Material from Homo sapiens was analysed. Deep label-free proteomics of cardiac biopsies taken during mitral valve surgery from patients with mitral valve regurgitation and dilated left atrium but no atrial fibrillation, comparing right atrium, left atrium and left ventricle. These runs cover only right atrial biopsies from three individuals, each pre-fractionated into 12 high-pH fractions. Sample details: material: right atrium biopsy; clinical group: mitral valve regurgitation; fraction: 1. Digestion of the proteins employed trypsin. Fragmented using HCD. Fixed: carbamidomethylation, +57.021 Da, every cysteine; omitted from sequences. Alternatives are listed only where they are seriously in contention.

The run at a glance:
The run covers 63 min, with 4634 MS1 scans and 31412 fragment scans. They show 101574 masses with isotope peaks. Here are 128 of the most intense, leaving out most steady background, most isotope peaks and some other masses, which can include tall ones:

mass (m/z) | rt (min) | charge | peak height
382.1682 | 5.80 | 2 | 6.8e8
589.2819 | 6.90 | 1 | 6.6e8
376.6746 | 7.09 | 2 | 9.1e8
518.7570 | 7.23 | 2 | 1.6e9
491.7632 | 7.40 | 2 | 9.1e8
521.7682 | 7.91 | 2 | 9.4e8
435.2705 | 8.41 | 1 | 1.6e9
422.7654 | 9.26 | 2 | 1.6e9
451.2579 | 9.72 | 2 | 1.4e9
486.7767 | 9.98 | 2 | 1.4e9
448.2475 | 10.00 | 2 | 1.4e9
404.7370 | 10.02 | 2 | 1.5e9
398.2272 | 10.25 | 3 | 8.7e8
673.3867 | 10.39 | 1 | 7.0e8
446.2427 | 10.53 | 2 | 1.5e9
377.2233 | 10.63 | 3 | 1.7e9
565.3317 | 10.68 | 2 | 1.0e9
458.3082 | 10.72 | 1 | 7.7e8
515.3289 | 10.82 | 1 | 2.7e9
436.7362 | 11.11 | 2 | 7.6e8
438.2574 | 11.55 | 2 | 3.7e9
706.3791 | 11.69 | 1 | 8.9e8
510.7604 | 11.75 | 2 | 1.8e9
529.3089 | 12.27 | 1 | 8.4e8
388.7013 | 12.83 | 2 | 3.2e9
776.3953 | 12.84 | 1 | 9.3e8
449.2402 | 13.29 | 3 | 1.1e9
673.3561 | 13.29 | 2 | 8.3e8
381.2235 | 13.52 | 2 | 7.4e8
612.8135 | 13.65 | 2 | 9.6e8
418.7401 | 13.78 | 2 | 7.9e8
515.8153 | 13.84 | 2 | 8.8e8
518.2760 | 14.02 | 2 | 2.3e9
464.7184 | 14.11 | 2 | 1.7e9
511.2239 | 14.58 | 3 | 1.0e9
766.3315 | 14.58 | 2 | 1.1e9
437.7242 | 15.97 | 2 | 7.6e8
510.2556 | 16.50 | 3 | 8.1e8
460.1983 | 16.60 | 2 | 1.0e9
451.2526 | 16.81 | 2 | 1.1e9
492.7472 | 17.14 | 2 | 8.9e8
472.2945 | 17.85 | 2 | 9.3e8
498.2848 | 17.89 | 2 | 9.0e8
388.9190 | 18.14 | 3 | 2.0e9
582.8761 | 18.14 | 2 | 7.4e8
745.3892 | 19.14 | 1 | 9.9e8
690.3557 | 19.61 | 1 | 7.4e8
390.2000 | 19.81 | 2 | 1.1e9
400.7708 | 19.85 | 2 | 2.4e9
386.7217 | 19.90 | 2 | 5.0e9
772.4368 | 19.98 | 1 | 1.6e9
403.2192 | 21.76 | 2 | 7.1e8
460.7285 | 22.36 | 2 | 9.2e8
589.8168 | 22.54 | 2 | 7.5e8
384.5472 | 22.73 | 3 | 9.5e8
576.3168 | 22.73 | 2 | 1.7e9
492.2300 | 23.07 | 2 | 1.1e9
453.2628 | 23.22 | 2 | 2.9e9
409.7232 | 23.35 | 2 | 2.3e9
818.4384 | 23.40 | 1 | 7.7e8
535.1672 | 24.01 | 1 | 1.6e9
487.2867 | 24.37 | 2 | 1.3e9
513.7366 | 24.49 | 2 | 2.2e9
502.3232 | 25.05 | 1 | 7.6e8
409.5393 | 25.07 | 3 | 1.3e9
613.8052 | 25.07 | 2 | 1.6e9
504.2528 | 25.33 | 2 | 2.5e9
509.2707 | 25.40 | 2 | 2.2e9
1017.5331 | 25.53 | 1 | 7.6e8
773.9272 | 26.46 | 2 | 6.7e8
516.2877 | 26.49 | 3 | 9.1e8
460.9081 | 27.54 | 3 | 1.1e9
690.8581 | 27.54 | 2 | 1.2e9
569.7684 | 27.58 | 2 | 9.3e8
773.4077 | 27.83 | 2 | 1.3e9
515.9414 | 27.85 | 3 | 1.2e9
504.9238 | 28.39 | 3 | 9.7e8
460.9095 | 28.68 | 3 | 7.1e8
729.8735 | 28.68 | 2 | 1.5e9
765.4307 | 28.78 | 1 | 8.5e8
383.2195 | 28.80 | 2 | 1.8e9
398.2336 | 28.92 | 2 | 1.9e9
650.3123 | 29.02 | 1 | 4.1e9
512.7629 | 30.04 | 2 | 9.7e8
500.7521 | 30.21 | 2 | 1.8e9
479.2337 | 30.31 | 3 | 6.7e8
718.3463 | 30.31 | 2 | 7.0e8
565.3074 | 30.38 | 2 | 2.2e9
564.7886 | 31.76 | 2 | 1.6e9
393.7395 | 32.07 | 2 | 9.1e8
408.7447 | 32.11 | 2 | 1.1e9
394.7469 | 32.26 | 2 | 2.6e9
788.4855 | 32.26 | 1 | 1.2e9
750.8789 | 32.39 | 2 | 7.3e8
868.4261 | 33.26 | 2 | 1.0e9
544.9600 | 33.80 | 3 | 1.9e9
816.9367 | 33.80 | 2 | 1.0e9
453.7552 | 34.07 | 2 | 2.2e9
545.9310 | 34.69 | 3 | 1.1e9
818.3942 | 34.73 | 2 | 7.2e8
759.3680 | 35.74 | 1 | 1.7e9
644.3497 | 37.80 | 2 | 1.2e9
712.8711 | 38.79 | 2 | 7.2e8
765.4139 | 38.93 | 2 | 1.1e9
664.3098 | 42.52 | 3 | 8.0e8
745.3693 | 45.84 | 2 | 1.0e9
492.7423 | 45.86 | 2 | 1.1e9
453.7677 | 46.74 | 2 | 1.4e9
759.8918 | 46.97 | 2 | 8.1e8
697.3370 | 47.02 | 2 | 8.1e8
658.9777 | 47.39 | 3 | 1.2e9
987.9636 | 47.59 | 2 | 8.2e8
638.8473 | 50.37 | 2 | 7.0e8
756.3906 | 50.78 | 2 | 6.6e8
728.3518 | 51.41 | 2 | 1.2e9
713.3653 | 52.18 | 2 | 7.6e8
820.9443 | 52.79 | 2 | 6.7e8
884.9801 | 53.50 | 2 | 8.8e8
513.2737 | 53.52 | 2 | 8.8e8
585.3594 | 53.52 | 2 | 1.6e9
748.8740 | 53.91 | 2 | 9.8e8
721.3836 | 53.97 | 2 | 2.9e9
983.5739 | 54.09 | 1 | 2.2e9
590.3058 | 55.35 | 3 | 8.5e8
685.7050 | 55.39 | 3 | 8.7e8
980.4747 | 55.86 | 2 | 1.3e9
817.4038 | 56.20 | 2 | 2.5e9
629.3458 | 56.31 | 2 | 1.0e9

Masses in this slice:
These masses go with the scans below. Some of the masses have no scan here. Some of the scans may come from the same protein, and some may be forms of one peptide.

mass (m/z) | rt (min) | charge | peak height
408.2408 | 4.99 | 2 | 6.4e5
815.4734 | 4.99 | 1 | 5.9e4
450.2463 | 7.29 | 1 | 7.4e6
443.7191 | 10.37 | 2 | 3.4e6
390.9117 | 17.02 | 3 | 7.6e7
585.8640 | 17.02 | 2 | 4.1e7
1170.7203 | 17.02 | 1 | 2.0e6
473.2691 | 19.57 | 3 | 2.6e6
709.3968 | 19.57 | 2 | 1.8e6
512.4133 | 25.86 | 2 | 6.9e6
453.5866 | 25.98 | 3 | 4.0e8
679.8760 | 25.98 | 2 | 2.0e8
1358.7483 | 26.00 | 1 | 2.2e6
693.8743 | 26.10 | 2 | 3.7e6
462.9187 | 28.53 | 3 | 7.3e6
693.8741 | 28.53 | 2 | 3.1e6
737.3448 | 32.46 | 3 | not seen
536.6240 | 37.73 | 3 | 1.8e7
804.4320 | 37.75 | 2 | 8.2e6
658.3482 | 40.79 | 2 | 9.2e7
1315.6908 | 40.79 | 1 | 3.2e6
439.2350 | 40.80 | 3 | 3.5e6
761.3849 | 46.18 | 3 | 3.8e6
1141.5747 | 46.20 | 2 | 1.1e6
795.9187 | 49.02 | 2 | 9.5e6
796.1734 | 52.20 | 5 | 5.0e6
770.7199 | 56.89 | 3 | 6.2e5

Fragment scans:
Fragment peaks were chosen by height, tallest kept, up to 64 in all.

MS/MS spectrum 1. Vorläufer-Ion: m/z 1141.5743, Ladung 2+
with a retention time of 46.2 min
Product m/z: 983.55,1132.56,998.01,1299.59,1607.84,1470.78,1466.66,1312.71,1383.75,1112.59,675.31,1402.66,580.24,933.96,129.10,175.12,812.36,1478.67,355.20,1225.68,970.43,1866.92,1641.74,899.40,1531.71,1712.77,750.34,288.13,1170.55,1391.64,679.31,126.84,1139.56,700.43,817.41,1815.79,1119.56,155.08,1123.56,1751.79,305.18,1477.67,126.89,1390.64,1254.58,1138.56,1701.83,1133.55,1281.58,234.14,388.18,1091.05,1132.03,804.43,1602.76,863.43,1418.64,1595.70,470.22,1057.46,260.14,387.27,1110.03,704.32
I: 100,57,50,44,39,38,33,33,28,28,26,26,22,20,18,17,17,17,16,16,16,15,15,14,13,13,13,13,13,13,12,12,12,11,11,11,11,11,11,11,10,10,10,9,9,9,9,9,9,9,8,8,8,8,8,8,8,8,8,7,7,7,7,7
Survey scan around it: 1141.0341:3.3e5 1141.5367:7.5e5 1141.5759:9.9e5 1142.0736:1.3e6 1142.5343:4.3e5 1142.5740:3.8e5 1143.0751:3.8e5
Proposed sequence: TWKGSDHSASLEPGELAELVR
P(correct): 99%
Alternative assignments: -
Source protein: N-acetylneuraminate-9-phosphate synthase (NANS, Q9NR45)
Ions assigned:
ion	m/z
internal PG	155.08
y1	175.12
a2	260.14
b2	288.13
y3	387.27
internal KGSD	388.18
b6	675.31
y6	700.43
b7	812.36
b8	899.40
y18++	933.96
b9	970.43
y9	983.55
y19++	998.01
b10	1057.46
y20++	1091.05
y10	1112.59
precursor-H2O++	1132.56
b11	1170.55
y11	1225.68
b12-H2O	1281.58
b12	1299.59
y12	1312.71
y13	1383.75
y14	1470.78
y15	1607.84
y18	1866.92

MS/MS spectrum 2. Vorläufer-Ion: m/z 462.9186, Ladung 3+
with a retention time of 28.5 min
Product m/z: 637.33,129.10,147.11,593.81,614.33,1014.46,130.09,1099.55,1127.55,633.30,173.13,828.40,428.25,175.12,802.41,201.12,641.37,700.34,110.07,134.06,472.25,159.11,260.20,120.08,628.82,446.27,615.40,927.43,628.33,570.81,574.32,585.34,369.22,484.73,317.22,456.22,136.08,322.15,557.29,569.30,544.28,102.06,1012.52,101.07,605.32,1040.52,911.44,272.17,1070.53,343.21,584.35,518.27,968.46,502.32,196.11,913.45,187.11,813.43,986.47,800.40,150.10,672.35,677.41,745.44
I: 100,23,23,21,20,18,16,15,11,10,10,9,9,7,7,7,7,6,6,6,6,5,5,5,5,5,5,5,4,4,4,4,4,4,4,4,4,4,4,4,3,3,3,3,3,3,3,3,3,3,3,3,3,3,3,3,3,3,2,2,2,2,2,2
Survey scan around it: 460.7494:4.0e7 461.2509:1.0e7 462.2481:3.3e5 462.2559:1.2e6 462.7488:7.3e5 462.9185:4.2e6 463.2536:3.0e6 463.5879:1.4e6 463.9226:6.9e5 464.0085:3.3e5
Proposed sequence: ISVREPMQT(+27.99)GIK
P(correct): 90%
Alternative assignments: -
Source protein: ATP synthase F(1) complex subunit alpha, mitochondrial (ATP5F1A, P25705)
Ions assigned:
ion	m/z
Imm-Q	101.07
Imm-E	102.06
y1-H2O	129.10
y1-NH3	130.09
y1	147.11
y3++	159.11
a2	173.13
internal SV	187.11
b2	201.12
y2	260.20
y3	317.22
internal SVR	343.21
y4-H2O	428.25
internal SVRE	472.25
y9++	544.28
y5-NH3	557.29
y5	574.32
b5	585.34
y10++	593.81
y11-H2O++	628.33
y11-NH3++	628.82
y11++	637.33
y7	802.41
b7	813.43
y8-H2O	913.45
b9	1070.53
a10	1099.55
b10	1127.55

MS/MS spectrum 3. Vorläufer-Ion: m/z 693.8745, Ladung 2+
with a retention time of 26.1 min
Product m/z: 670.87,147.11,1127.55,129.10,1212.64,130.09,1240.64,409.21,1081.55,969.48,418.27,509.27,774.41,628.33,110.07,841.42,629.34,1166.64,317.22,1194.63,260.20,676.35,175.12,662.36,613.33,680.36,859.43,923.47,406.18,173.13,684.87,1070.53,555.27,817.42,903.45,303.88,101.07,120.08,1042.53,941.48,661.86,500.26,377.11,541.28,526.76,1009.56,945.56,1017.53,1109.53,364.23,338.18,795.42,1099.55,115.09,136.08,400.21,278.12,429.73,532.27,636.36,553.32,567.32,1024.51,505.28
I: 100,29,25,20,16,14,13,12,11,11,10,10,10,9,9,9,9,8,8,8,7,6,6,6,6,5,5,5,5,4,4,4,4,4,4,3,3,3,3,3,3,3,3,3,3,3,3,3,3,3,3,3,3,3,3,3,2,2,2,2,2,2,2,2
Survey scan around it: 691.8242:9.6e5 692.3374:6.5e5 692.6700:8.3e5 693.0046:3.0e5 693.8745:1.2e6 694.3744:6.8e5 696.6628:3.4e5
Proposed sequence: IS(+27.99)VREPMQTGIK
P(correct): 45%
Alternative assignments: (+27.99)-ISVREPMQTGIK (40%); other (15%)
These differ only in where the modification sits.
Source protein: ATP synthase F(1) complex subunit alpha, mitochondrial (ATP5F1A, P25705)
Ions assigned (best match):
ion	m/z
Imm-Q	101.07
y1-H2O	129.10
y1-NH3	130.09
y1	147.11
y2	260.20
y3	317.22
y4	418.27
b9-H2O++	526.76
b10-H2O++	555.27
b5	613.33
y11-H2O++	628.33
precursor-H2O++	684.87
y7	774.41
b7	841.42
y8	903.45
a8	941.48
b8	969.48
y9-NH3	1042.53
b9	1070.53
a10	1099.55
b10-H2O	1109.53
b10	1127.55
a11	1212.64
b11	1240.64

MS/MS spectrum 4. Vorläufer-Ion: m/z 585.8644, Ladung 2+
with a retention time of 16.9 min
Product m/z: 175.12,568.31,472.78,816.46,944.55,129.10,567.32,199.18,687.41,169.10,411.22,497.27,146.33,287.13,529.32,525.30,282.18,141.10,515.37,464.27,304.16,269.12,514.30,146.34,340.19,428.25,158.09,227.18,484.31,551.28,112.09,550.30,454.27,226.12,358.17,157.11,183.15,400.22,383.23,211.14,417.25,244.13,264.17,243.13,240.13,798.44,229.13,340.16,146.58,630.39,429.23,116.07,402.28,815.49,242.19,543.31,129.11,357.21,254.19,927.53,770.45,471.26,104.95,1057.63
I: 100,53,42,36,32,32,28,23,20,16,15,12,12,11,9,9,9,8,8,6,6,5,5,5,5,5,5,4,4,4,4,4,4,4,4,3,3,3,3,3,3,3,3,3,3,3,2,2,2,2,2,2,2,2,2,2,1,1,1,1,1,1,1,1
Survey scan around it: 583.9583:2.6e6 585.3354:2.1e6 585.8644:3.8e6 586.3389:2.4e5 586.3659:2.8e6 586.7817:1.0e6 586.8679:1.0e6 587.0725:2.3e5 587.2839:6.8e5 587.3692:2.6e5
Proposed sequence: LIKEGDIVKR
P(correct): 99%
Alternative assignments: -
Source protein: ATP synthase F(1) complex subunit alpha, mitochondrial (ATP5F1A, P25705)
Ions assigned:
ion	m/z
Imm-R-NH3	112.09
Imm-R	129.11
y1-H2O	157.11
y1-NH3	158.09
y1	175.12
a2	199.18
b2	227.18
internal IK	242.19
y7-NH3++	400.22
y3	402.28
internal IKEG	428.25
y8-NH3++	464.27
y8++	472.78
b4	484.31
y4	515.37
y9++	529.32
y5	630.39
y6	687.41
y7-H2O	798.44
y7	816.46
y8-NH3	927.53
y8	944.55
y9	1057.63

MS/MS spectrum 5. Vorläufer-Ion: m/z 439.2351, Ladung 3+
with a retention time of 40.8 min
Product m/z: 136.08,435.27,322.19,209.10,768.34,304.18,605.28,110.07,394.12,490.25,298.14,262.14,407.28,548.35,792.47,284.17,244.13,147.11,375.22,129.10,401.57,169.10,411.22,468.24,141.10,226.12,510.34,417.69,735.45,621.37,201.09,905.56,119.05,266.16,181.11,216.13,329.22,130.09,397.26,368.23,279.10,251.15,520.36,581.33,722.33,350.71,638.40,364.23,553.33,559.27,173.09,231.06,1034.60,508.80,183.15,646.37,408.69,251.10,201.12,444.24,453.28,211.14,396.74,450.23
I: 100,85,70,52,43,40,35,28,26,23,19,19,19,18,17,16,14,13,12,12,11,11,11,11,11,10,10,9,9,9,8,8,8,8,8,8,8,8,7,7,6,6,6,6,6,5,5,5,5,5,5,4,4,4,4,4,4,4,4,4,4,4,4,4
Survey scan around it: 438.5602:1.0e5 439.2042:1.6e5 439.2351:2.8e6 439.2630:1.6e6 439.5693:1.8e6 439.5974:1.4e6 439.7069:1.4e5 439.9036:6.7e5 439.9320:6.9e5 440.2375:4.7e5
Proposed sequence: HALIIYDDLS(+27.99)K
P(correct): 90%
Alternative assignments: -
Source protein: ATP synthase F(1) complex subunit alpha, mitochondrial (ATP5F1A, P25705)
Ions assigned:
ion	m/z
Imm-H	110.07
y1-H2O	129.10
y1-NH3	130.09
Imm-Y	136.08
y1	147.11
a2	181.11
b2	209.10
internal DD	231.06
y2-H2O	244.13
internal YD-CO	251.10
y2	262.14
internal YD	279.10
b3-H2O	304.18
b3	322.19
y3	375.22
internal YDD	394.12
a4	407.28
b4	435.27
y4	490.25
a5	520.36
b5	548.35
y5	605.28
y6	768.34

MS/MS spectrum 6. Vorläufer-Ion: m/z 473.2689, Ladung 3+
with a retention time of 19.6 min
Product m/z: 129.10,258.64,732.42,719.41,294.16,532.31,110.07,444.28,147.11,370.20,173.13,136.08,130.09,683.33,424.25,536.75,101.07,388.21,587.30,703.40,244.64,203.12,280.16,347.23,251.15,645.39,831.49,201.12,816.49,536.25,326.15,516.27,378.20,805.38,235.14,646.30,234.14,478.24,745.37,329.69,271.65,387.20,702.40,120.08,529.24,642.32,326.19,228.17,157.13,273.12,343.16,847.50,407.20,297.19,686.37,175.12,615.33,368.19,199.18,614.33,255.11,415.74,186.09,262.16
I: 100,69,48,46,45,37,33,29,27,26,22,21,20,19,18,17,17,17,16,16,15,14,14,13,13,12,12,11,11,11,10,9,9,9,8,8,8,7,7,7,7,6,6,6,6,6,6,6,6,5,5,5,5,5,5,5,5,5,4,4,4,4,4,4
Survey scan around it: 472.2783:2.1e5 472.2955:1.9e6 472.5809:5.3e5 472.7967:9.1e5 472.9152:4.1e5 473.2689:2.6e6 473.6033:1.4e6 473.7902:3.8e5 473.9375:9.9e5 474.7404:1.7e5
Proposed sequence: HLHQAVSIGQSLK
P(correct): 99%
Alternative assignments: -
Source protein: Dystonin (DST, Q03001)
Ions assigned:
ion	m/z
Imm-Q	101.07
Imm-H	110.07
y1-H2O	129.10
y1-NH3	130.09
y1	147.11
internal SI-CO	173.13
internal GQ	186.09
internal SI	201.12
b2	251.15
internal GQS-H2O	255.11
b4++	258.64
internal GQS	273.12
b5++	294.16
y3	347.23
b3-H2O	370.20
b7-H2O++	378.20
b7++	387.20
b3	388.21
b4	516.27
y5	532.31
b5	587.30
y6	645.39
b6	686.37
y7	732.42
y8	831.49

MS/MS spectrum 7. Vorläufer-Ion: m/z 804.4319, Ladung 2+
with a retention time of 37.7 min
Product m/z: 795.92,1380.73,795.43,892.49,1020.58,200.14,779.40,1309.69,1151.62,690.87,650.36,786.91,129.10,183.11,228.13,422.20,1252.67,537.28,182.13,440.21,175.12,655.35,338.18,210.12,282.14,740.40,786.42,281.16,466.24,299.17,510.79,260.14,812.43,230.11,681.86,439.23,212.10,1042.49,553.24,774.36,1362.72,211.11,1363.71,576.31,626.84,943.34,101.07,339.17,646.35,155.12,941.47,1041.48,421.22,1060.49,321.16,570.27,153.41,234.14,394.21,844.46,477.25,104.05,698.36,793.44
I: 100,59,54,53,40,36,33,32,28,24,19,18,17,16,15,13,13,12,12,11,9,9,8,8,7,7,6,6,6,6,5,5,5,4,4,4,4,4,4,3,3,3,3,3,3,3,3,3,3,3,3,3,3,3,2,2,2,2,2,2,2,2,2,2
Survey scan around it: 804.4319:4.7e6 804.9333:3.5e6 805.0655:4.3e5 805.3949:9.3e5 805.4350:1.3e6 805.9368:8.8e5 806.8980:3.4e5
Proposed sequence: QVAGTMKLELAQYR
P(correct): 99%
Alternative assignments: -
Source protein: ATP synthase F(1) complex subunit alpha, mitochondrial (ATP5F1A, P25705)
Ions assigned:
ion	m/z
a1	101.07
Imm-M	104.05
y1	175.12
a2	200.14
b2-H2O	210.12
b2-NH3	211.11
internal AGT-H2O	212.10
b2	228.13
internal AGT	230.11
internal MK	260.14
b3-H2O	281.16
b3-NH3	282.14
b3	299.17
y2-NH3	321.16
y2	338.18
b4-NH3	339.17
b5-H2O	439.23
b5-NH3	440.21
y3	466.24
y8++	510.79
y4	537.28
b6-H2O	570.27
y9++	576.31
y10++	626.84
y11-H2O++	646.35
y5	650.36
y11++	655.35
y12-H2O++	681.86
y12++	690.87
b7-H2O	698.36
y13++	740.40
y6	779.40
precursor-H2O++	795.43
precursor-NH3++	795.92
b8-NH3	812.43
y7	892.49
b9-NH3	941.47
y8	1020.58
y9	1151.62
y10	1252.67
y11	1309.69
y12-H2O	1362.72
y12-NH3	1363.71
y12	1380.73

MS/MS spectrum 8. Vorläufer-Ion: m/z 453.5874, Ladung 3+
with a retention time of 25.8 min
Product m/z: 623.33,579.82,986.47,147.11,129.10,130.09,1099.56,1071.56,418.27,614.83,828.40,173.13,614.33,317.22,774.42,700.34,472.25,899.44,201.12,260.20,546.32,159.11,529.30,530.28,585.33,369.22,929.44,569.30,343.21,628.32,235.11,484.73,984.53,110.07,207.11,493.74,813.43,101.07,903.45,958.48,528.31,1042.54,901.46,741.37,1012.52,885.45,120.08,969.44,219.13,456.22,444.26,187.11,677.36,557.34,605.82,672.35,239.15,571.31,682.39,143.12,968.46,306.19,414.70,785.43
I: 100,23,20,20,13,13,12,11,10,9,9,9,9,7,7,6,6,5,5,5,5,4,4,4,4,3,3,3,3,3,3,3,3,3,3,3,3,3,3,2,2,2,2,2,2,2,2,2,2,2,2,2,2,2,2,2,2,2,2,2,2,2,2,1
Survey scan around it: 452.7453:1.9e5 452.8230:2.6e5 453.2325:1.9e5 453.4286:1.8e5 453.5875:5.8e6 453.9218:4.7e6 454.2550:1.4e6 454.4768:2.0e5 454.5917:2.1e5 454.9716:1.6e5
Compared with scan 2, this peptide measures about 27.99 Da lighter. Recurring here: that scan's b2, b5, b7, y1, y2, y3 and y3++. Shifted by that mass, divided by the ion's charge: scan 2's b9 to 1042.54, b10 to 1099.56, y5 to 546.32, y7 to 774.42, y9++ to 530.28.
Proposed sequence: ISVREPMQTGIK
P(correct): 99%
Alternative assignments: -
Source protein: ATP synthase F(1) complex subunit alpha, mitochondrial (ATP5F1A, P25705)
Ions assigned:
ion	m/z
Imm-Q	101.07
y1-H2O	129.10
y1-NH3	130.09
y1	147.11
y3++	159.11
a2	173.13
internal SV	187.11
b2	201.12
y2	260.20
y3	317.22
internal SVR	343.21
y4	418.27
internal SVRE	472.25
y5-H2O	528.31
y5-NH3	529.30
y9++	530.28
y5	546.32
a5	557.34
y10-NH3++	571.31
y10++	579.82
b5	585.33
y11-H2O++	614.33
y11-H2O++ M+1	614.83
y11++	623.33
y6	677.36
b6	682.39
y7	774.42
a7	785.43
b7	813.43
y8-H2O	885.45
y8	903.45
b9	1042.54
a10	1071.56
b10	1099.56

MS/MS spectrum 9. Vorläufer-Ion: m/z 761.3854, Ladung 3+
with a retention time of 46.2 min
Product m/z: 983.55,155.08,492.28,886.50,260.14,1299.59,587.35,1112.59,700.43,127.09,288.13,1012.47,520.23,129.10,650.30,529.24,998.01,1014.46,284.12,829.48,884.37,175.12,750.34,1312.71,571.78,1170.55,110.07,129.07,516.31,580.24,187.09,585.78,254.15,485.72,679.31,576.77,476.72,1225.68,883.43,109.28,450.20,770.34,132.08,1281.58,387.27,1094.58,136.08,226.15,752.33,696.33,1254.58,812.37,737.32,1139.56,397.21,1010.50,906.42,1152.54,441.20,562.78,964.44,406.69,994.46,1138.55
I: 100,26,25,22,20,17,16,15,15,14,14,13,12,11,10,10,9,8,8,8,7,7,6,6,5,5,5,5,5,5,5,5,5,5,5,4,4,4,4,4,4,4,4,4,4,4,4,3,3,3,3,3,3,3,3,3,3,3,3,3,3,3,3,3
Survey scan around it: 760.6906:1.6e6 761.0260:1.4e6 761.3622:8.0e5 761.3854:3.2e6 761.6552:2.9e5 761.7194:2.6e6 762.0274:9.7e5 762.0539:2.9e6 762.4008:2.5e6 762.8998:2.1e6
The same neutral mass as scan 1, in a different charge state and at about the same time. The peaks in common include that scan's y1, y3, y6, y9, y10, y11, y12 and y19++.
Proposed sequence: TWKGSDHSASLEPGELAELVR
P(correct): 99%
Alternative assignments: -
Source protein: N-acetylneuraminate-9-phosphate synthase (NANS, Q9NR45)
Ions assigned:
ion	m/z
Imm-H	110.07
internal PG-CO	127.09
internal PG	155.08
y1	175.12
a2	260.14
internal EPG	284.12
b2	288.13
y3	387.27
internal LEPG	397.21
b7++	406.69
b8-H2O++	441.20
b8++	450.20
b9-H2O++	476.72
b9++	485.72
y9++	492.28
y4	516.31
b10-H2O++	520.23
b10++	529.24
b11-H2O++	576.77
b11++	585.78
y5	587.35
b12++	650.30
y6	700.43
b7	812.37
y7	829.48
y8	886.50
y9	983.55
y19++	998.01
y10-H2O	1094.58
y10	1112.59
b11-H2O	1152.54
b11	1170.55
y11	1225.68
b12-H2O	1281.58
b12	1299.59
y12	1312.71

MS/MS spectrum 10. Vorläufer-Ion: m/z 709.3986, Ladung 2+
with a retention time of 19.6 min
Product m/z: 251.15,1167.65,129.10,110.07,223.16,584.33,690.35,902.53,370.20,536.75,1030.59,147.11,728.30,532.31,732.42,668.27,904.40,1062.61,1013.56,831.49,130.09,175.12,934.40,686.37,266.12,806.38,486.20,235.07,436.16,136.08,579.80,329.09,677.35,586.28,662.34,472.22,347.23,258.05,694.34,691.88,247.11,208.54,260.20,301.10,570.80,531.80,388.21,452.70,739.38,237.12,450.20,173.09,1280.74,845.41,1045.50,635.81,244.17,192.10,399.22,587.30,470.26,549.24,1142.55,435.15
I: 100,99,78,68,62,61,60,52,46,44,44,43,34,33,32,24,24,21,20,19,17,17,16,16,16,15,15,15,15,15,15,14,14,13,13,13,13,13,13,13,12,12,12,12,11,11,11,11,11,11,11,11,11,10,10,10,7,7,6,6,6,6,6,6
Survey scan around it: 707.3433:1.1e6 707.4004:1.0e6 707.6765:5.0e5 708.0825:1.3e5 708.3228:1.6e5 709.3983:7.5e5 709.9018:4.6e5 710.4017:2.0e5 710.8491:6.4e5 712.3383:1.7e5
Same neutral mass as scan 6, in a different charge state and at about the same time. The peaks in common include scan 6's b3, b5, b6, y1, y3, y5, y7 and y8.
Proposed sequence: HLHQAVSIGQSLK
P(correct): 99%
Alternative assignments: -
Source protein: Dystonin (DST, Q03001)
Ions assigned:
ion	m/z
Imm-H	110.07
y1-H2O	129.10
y1-NH3	130.09
y1	147.11
a2	223.16
b2	251.15
y2	260.20
internal HQ	266.12
y3	347.23
b3-H2O	370.20
b3	388.21
y5	532.31
b11-H2O++	570.80
b11++	579.80
y11++	584.33
b5	587.30
b6	686.37
y7	732.42
y8	831.49
y9	902.53
y10-NH3	1013.56
y10	1030.59
y11	1167.65
y12	1280.74

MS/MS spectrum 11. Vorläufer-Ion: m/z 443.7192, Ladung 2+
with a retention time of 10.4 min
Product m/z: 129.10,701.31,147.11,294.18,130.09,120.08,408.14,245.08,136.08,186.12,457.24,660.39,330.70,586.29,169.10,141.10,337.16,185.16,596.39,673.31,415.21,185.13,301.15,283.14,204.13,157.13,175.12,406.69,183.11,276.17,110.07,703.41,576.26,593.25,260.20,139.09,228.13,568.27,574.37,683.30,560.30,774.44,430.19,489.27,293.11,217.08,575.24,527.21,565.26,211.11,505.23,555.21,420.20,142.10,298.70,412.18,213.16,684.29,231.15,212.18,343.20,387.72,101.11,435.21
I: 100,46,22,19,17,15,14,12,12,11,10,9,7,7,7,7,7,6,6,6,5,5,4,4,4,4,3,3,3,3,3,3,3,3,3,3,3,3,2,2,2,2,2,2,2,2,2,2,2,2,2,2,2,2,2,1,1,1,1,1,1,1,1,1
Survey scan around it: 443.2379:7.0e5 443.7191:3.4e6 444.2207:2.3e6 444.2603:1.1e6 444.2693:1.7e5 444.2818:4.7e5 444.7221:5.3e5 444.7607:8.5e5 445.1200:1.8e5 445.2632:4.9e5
Proposed sequence: GKDEYFK
P(correct): 99%
Alternative assignments: -
Source protein: Dystonin (DST, Q03001)
Ions assigned:
ion	m/z
Imm-K	101.11
Imm-F	120.08
y1-H2O	129.10
y1-NH3	130.09
Imm-Y	136.08
y1	147.11
b2-NH3	169.10
b2	186.12
internal DE-CO	217.08
internal DE	245.08
y2-H2O	276.17
b3-H2O	283.14
internal EY	293.11
y2	294.18
b3	301.15
y6-NH3++	406.69
internal DEY	408.14
b4-H2O	412.18
y6++	415.21
b4	430.19
precursor-NH3++	435.21
y3	457.24
internal DEYF	555.21
a5	565.26
y4-H2O	568.27
b5-H2O	575.24
y4	586.29
b5	593.25
y5-H2O	683.30
y5-NH3	684.29
y5	701.31

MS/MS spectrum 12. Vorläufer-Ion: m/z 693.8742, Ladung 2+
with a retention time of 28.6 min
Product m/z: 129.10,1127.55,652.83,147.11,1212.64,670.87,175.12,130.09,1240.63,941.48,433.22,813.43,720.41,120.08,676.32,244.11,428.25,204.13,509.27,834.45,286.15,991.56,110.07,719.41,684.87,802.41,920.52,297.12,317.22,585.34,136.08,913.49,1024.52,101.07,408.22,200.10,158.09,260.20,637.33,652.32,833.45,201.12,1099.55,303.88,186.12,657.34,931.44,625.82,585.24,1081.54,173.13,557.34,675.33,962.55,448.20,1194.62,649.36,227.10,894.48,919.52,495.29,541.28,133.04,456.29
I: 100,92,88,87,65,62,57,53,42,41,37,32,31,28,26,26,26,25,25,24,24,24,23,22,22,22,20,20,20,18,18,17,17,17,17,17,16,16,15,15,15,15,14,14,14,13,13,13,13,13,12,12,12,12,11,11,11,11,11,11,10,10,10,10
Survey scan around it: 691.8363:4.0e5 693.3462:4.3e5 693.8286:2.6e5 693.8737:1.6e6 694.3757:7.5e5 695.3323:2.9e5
Same neutral mass as scan 2, in a different charge state and at about the same time. The peaks in common include scan 2's b5, b7, b10, y1, y2, y3, y7 and y11++.
Proposed sequence: ISVREPMQT(+27.99)GIK
P(correct): 90%
Alternative assignments: -
Source protein: ATP synthase F(1) complex subunit alpha, mitochondrial (ATP5F1A, P25705)
Ions assigned:
ion	m/z
Imm-Q	101.07
y1-H2O	129.10
y1-NH3	130.09
y1	147.11
a2	173.13
b2	201.12
y2	260.20
y3	317.22
y4-H2O	428.25
b4	456.29
a5	557.34
b5	585.34
y11++	637.33
precursor-H2O++	684.87
y7	802.41
b7	813.43
a8	913.49
y8	931.44
b8	941.48
a10	1099.55
b10	1127.55
a11	1212.64
b11	1240.63

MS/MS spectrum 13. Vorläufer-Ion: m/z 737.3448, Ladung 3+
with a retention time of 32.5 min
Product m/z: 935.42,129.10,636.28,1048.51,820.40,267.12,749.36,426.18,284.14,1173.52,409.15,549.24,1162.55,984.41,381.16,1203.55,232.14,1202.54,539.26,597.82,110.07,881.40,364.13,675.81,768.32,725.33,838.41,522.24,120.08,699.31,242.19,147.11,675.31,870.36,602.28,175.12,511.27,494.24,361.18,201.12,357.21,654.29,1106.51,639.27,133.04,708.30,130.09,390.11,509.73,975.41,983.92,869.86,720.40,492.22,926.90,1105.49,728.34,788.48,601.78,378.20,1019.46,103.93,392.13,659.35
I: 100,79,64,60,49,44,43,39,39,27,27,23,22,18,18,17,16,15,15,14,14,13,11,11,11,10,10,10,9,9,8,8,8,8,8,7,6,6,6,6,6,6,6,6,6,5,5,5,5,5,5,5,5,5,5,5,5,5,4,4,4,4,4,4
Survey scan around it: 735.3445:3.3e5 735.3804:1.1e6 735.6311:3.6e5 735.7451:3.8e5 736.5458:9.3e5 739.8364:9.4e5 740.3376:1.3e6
Proposed sequence: LKDLCNDFPSHLECTSGSK selected as M+2
P(correct): 95%
Alternative assignments: -
Source protein: Dystonin (DST, Q03001)
Ions assigned:
ion	m/z
Imm-H	110.07
Imm-F	120.08
y1-H2O	129.10
y1-NH3	130.09
Imm-C(cam)	133.04
y1	147.11
b2	242.19
b3	357.21
y4	378.20
y9++	509.73
y11++	601.78
y11++ M+1	602.28
y6	639.27
y12++	675.31
y12++ M+1	675.81
y7	768.32
y15++	869.86
y15++ M+1	870.36
y8	881.40
y17++	983.92
y17++ M+1	984.41
y10	1105.49
b10-NH3	1173.52
y11	1202.54
y11 M+1	1203.55

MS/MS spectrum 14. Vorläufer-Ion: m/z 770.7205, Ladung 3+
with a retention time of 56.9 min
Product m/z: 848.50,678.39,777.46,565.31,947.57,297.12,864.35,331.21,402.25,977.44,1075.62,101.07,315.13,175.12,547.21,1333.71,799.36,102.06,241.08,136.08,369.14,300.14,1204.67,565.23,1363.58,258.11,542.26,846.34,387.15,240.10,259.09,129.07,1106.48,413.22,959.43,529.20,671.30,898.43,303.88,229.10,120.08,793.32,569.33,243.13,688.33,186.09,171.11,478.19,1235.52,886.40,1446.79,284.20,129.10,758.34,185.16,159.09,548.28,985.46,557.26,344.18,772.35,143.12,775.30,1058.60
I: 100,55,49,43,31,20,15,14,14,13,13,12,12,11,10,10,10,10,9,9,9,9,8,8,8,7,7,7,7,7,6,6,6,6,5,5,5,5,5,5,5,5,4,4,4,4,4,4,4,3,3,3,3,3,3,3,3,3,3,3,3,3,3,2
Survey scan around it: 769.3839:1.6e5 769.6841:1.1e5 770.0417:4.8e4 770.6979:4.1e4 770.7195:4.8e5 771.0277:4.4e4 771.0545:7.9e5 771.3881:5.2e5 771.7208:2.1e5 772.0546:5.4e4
Proposed sequence: Q(+0.98)GQYSPMAIEEQVAVIYAGVR
P(correct): 50%
Alternative assignments: QGQ(+0.98)YSPMAIEEQVAVIYAGVR (50%)
These differ only in where the modification sits.
Source protein: ATP synthase F(1) complex subunit alpha, mitochondrial (ATP5F1A, P25705)
Ions assigned (best match):
ion	m/z
Imm-Q	101.07
a1	102.06
internal AG	129.07
Imm-Y	136.08
internal VA-CO	143.12
internal VA	171.11
y1	175.12
internal GQ	186.09
internal PM	229.10
internal EQ-H2O	240.10
internal EE-H2O	241.08
internal IE	243.13
internal EQ	258.11
internal EE	259.09
internal AVI	284.20
b3-H2O	297.12
internal PMA	300.14
b3	315.13
y3	331.21
y4	402.25
internal PMAI	413.22
b4	478.19
internal PMAIE	542.26
b5-H2O	547.21
y5-NH3	548.28
b5	565.23
y5	565.31
internal PMAIEE	671.30
y6	678.39
b7-H2O	775.30
y7	777.46
b7	793.32
b8-H2O	846.34
y8	848.50
b8	864.35
y9	947.57
b9-H2O	959.43
b9	977.44
y10-NH3	1058.60
y10	1075.62
b10	1106.48
y11	1204.67
b11	1235.52
y12	1333.71
b12	1363.58
y13	1446.79

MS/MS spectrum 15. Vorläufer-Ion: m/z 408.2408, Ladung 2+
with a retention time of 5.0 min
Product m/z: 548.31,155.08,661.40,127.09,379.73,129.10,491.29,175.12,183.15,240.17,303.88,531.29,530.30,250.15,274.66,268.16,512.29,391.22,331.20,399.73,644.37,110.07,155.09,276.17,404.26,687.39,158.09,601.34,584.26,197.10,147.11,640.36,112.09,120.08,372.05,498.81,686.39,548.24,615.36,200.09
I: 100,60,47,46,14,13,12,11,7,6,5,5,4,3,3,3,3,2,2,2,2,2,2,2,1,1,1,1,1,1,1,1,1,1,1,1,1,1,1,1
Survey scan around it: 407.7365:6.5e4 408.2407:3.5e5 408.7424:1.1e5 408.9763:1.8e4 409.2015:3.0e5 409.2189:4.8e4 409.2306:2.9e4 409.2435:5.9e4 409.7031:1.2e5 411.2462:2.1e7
Proposed sequence: GPIGSKTR
P(correct): 99%
Alternative assignments: -
Source protein: ATP synthase F(1) complex subunit alpha, mitochondrial (ATP5F1A, P25705)
Ions assigned:
ion	m/z
Imm-R-NH3	112.09
a2	127.09
b2	155.08
y1-NH3	158.09
y1	175.12
a3	240.17
b3-H2O	250.15
b3	268.16
y5++	274.66
y2	276.17
y6++	331.20
y7++	379.73
precursor-NH3++	399.73
y3	404.26
y4	491.29
y5-H2O	530.30
y5-NH3	531.29
y5	548.31
y6-NH3	644.37
y6	661.40

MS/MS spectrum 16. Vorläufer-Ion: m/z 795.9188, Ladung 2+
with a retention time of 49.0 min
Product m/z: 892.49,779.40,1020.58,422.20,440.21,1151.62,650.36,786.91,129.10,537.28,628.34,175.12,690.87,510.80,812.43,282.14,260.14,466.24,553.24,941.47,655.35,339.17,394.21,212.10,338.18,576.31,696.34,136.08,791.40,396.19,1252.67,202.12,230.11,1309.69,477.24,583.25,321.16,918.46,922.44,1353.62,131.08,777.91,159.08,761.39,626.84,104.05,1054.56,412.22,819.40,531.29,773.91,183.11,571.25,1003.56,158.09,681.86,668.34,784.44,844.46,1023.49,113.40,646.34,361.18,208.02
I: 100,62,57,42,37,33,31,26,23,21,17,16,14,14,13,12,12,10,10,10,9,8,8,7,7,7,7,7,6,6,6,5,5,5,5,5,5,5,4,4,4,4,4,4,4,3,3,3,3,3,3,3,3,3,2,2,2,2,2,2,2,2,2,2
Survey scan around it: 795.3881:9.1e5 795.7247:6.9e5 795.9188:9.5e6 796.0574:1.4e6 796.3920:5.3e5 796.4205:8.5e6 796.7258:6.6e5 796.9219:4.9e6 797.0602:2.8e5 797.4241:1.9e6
Against scan 7, the neutral mass is about 17.03 Da lighter. The peaks in common include scan 7's y8++, y9, y9++, y10, y10++, y11, y11++ and y12++. Shifted by that mass: scan 7's b3 to 282.14.
Proposed sequence: (-17.03)-QVAGTMKLELAQYR
P(correct): 99%
Alternative assignments: -
Source protein: ATP synthase F(1) complex subunit alpha, mitochondrial (ATP5F1A, P25705)
Ions assigned:
ion	m/z
Imm-M	104.05
internal GT-CO	131.08
Imm-Y	136.08
y1-NH3	158.09
internal GT	159.08
y1	175.12
a2	183.11
internal AGT-H2O	212.10
internal AGT	230.11
internal MK	260.14
b3	282.14
b4-H2O	321.16
y2	338.18
b4	339.17
a5	412.22
b5-H2O	422.20
b5	440.21
y3	466.24
y8++	510.80
y4	537.28
b6-H2O	553.24
b6	571.25
y9++	576.31
y10++	626.84
y11-H2O++	646.34
y5	650.36
y11++	655.35
y12-H2O++	681.86
y12++	690.87
y6-H2O	761.39
y6	779.40
a8	784.44
precursor-H2O++	786.91
b8	812.43
y7	892.49
b9	941.47
y8-NH3	1003.56
y8	1020.58
b10	1054.56
y9	1151.62
y10	1252.67
y11	1309.69

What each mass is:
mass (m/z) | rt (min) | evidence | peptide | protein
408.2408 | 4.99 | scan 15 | GPIGSKTR | ATP5F1A
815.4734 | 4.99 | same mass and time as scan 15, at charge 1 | GPIGSKTR | ATP5F1A
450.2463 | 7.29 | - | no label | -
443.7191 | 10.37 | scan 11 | GKDEYFK | DST
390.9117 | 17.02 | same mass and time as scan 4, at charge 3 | LIKEGDIVKR | ATP5F1A
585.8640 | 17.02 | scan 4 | LIKEGDIVKR | ATP5F1A
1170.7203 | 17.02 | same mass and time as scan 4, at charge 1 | LIKEGDIVKR | ATP5F1A
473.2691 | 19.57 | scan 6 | HLHQAVSIGQSLK | DST
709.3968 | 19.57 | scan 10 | HLHQAVSIGQSLK | DST
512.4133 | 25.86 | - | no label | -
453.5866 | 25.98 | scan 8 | ISVREPMQTGIK | ATP5F1A
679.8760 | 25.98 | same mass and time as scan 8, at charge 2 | ISVREPMQTGIK | ATP5F1A
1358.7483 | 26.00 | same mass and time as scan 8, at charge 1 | ISVREPMQTGIK | ATP5F1A
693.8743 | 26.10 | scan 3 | IS(+27.99)VREPMQTGIK (site uncertain) | ATP5F1A
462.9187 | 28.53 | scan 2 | ISVREPMQT(+27.99)GIK | ATP5F1A
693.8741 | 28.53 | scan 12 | ISVREPMQT(+27.99)GIK | ATP5F1A
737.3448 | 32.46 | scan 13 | LKDLCNDFPSHLECTSGSK selected as M+2 | DST
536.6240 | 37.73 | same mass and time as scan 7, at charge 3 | QVAGTMKLELAQYR | ATP5F1A
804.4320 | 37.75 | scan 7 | QVAGTMKLELAQYR | ATP5F1A
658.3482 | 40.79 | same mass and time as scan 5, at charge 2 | HALIIYDDLS(+27.99)K | ATP5F1A
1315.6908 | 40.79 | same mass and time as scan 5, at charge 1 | HALIIYDDLS(+27.99)K | ATP5F1A
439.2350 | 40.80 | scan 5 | HALIIYDDLS(+27.99)K | ATP5F1A
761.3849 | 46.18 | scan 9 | TWKGSDHSASLEPGELAELVR | NANS
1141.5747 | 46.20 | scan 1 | TWKGSDHSASLEPGELAELVR | NANS
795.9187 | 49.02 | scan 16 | (-17.03)-QVAGTMKLELAQYR | ATP5F1A
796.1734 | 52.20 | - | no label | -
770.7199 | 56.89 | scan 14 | Q(+0.98)GQYSPMAIEEQVAVIYAGVR (site uncertain) | ATP5F1A

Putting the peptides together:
- Scans 2, 3, 4, 5, 7, 8, 12, 14, 15 and 16: 6 peptides of ATP synthase F(1) complex subunit alpha, mitochondrial (ATP5F1A, P25705). These scans cover residues 124-133, 162-169, 183-194, 306-316, 428-441 and 473-493 of its 553 residues.
- Scans 6, 10, 11 and 13: 3 peptides of Dystonin (DST, Q03001). These scans cover residues 2767-2773, 3357-3375 and 5557-5569 of its 7570 residues.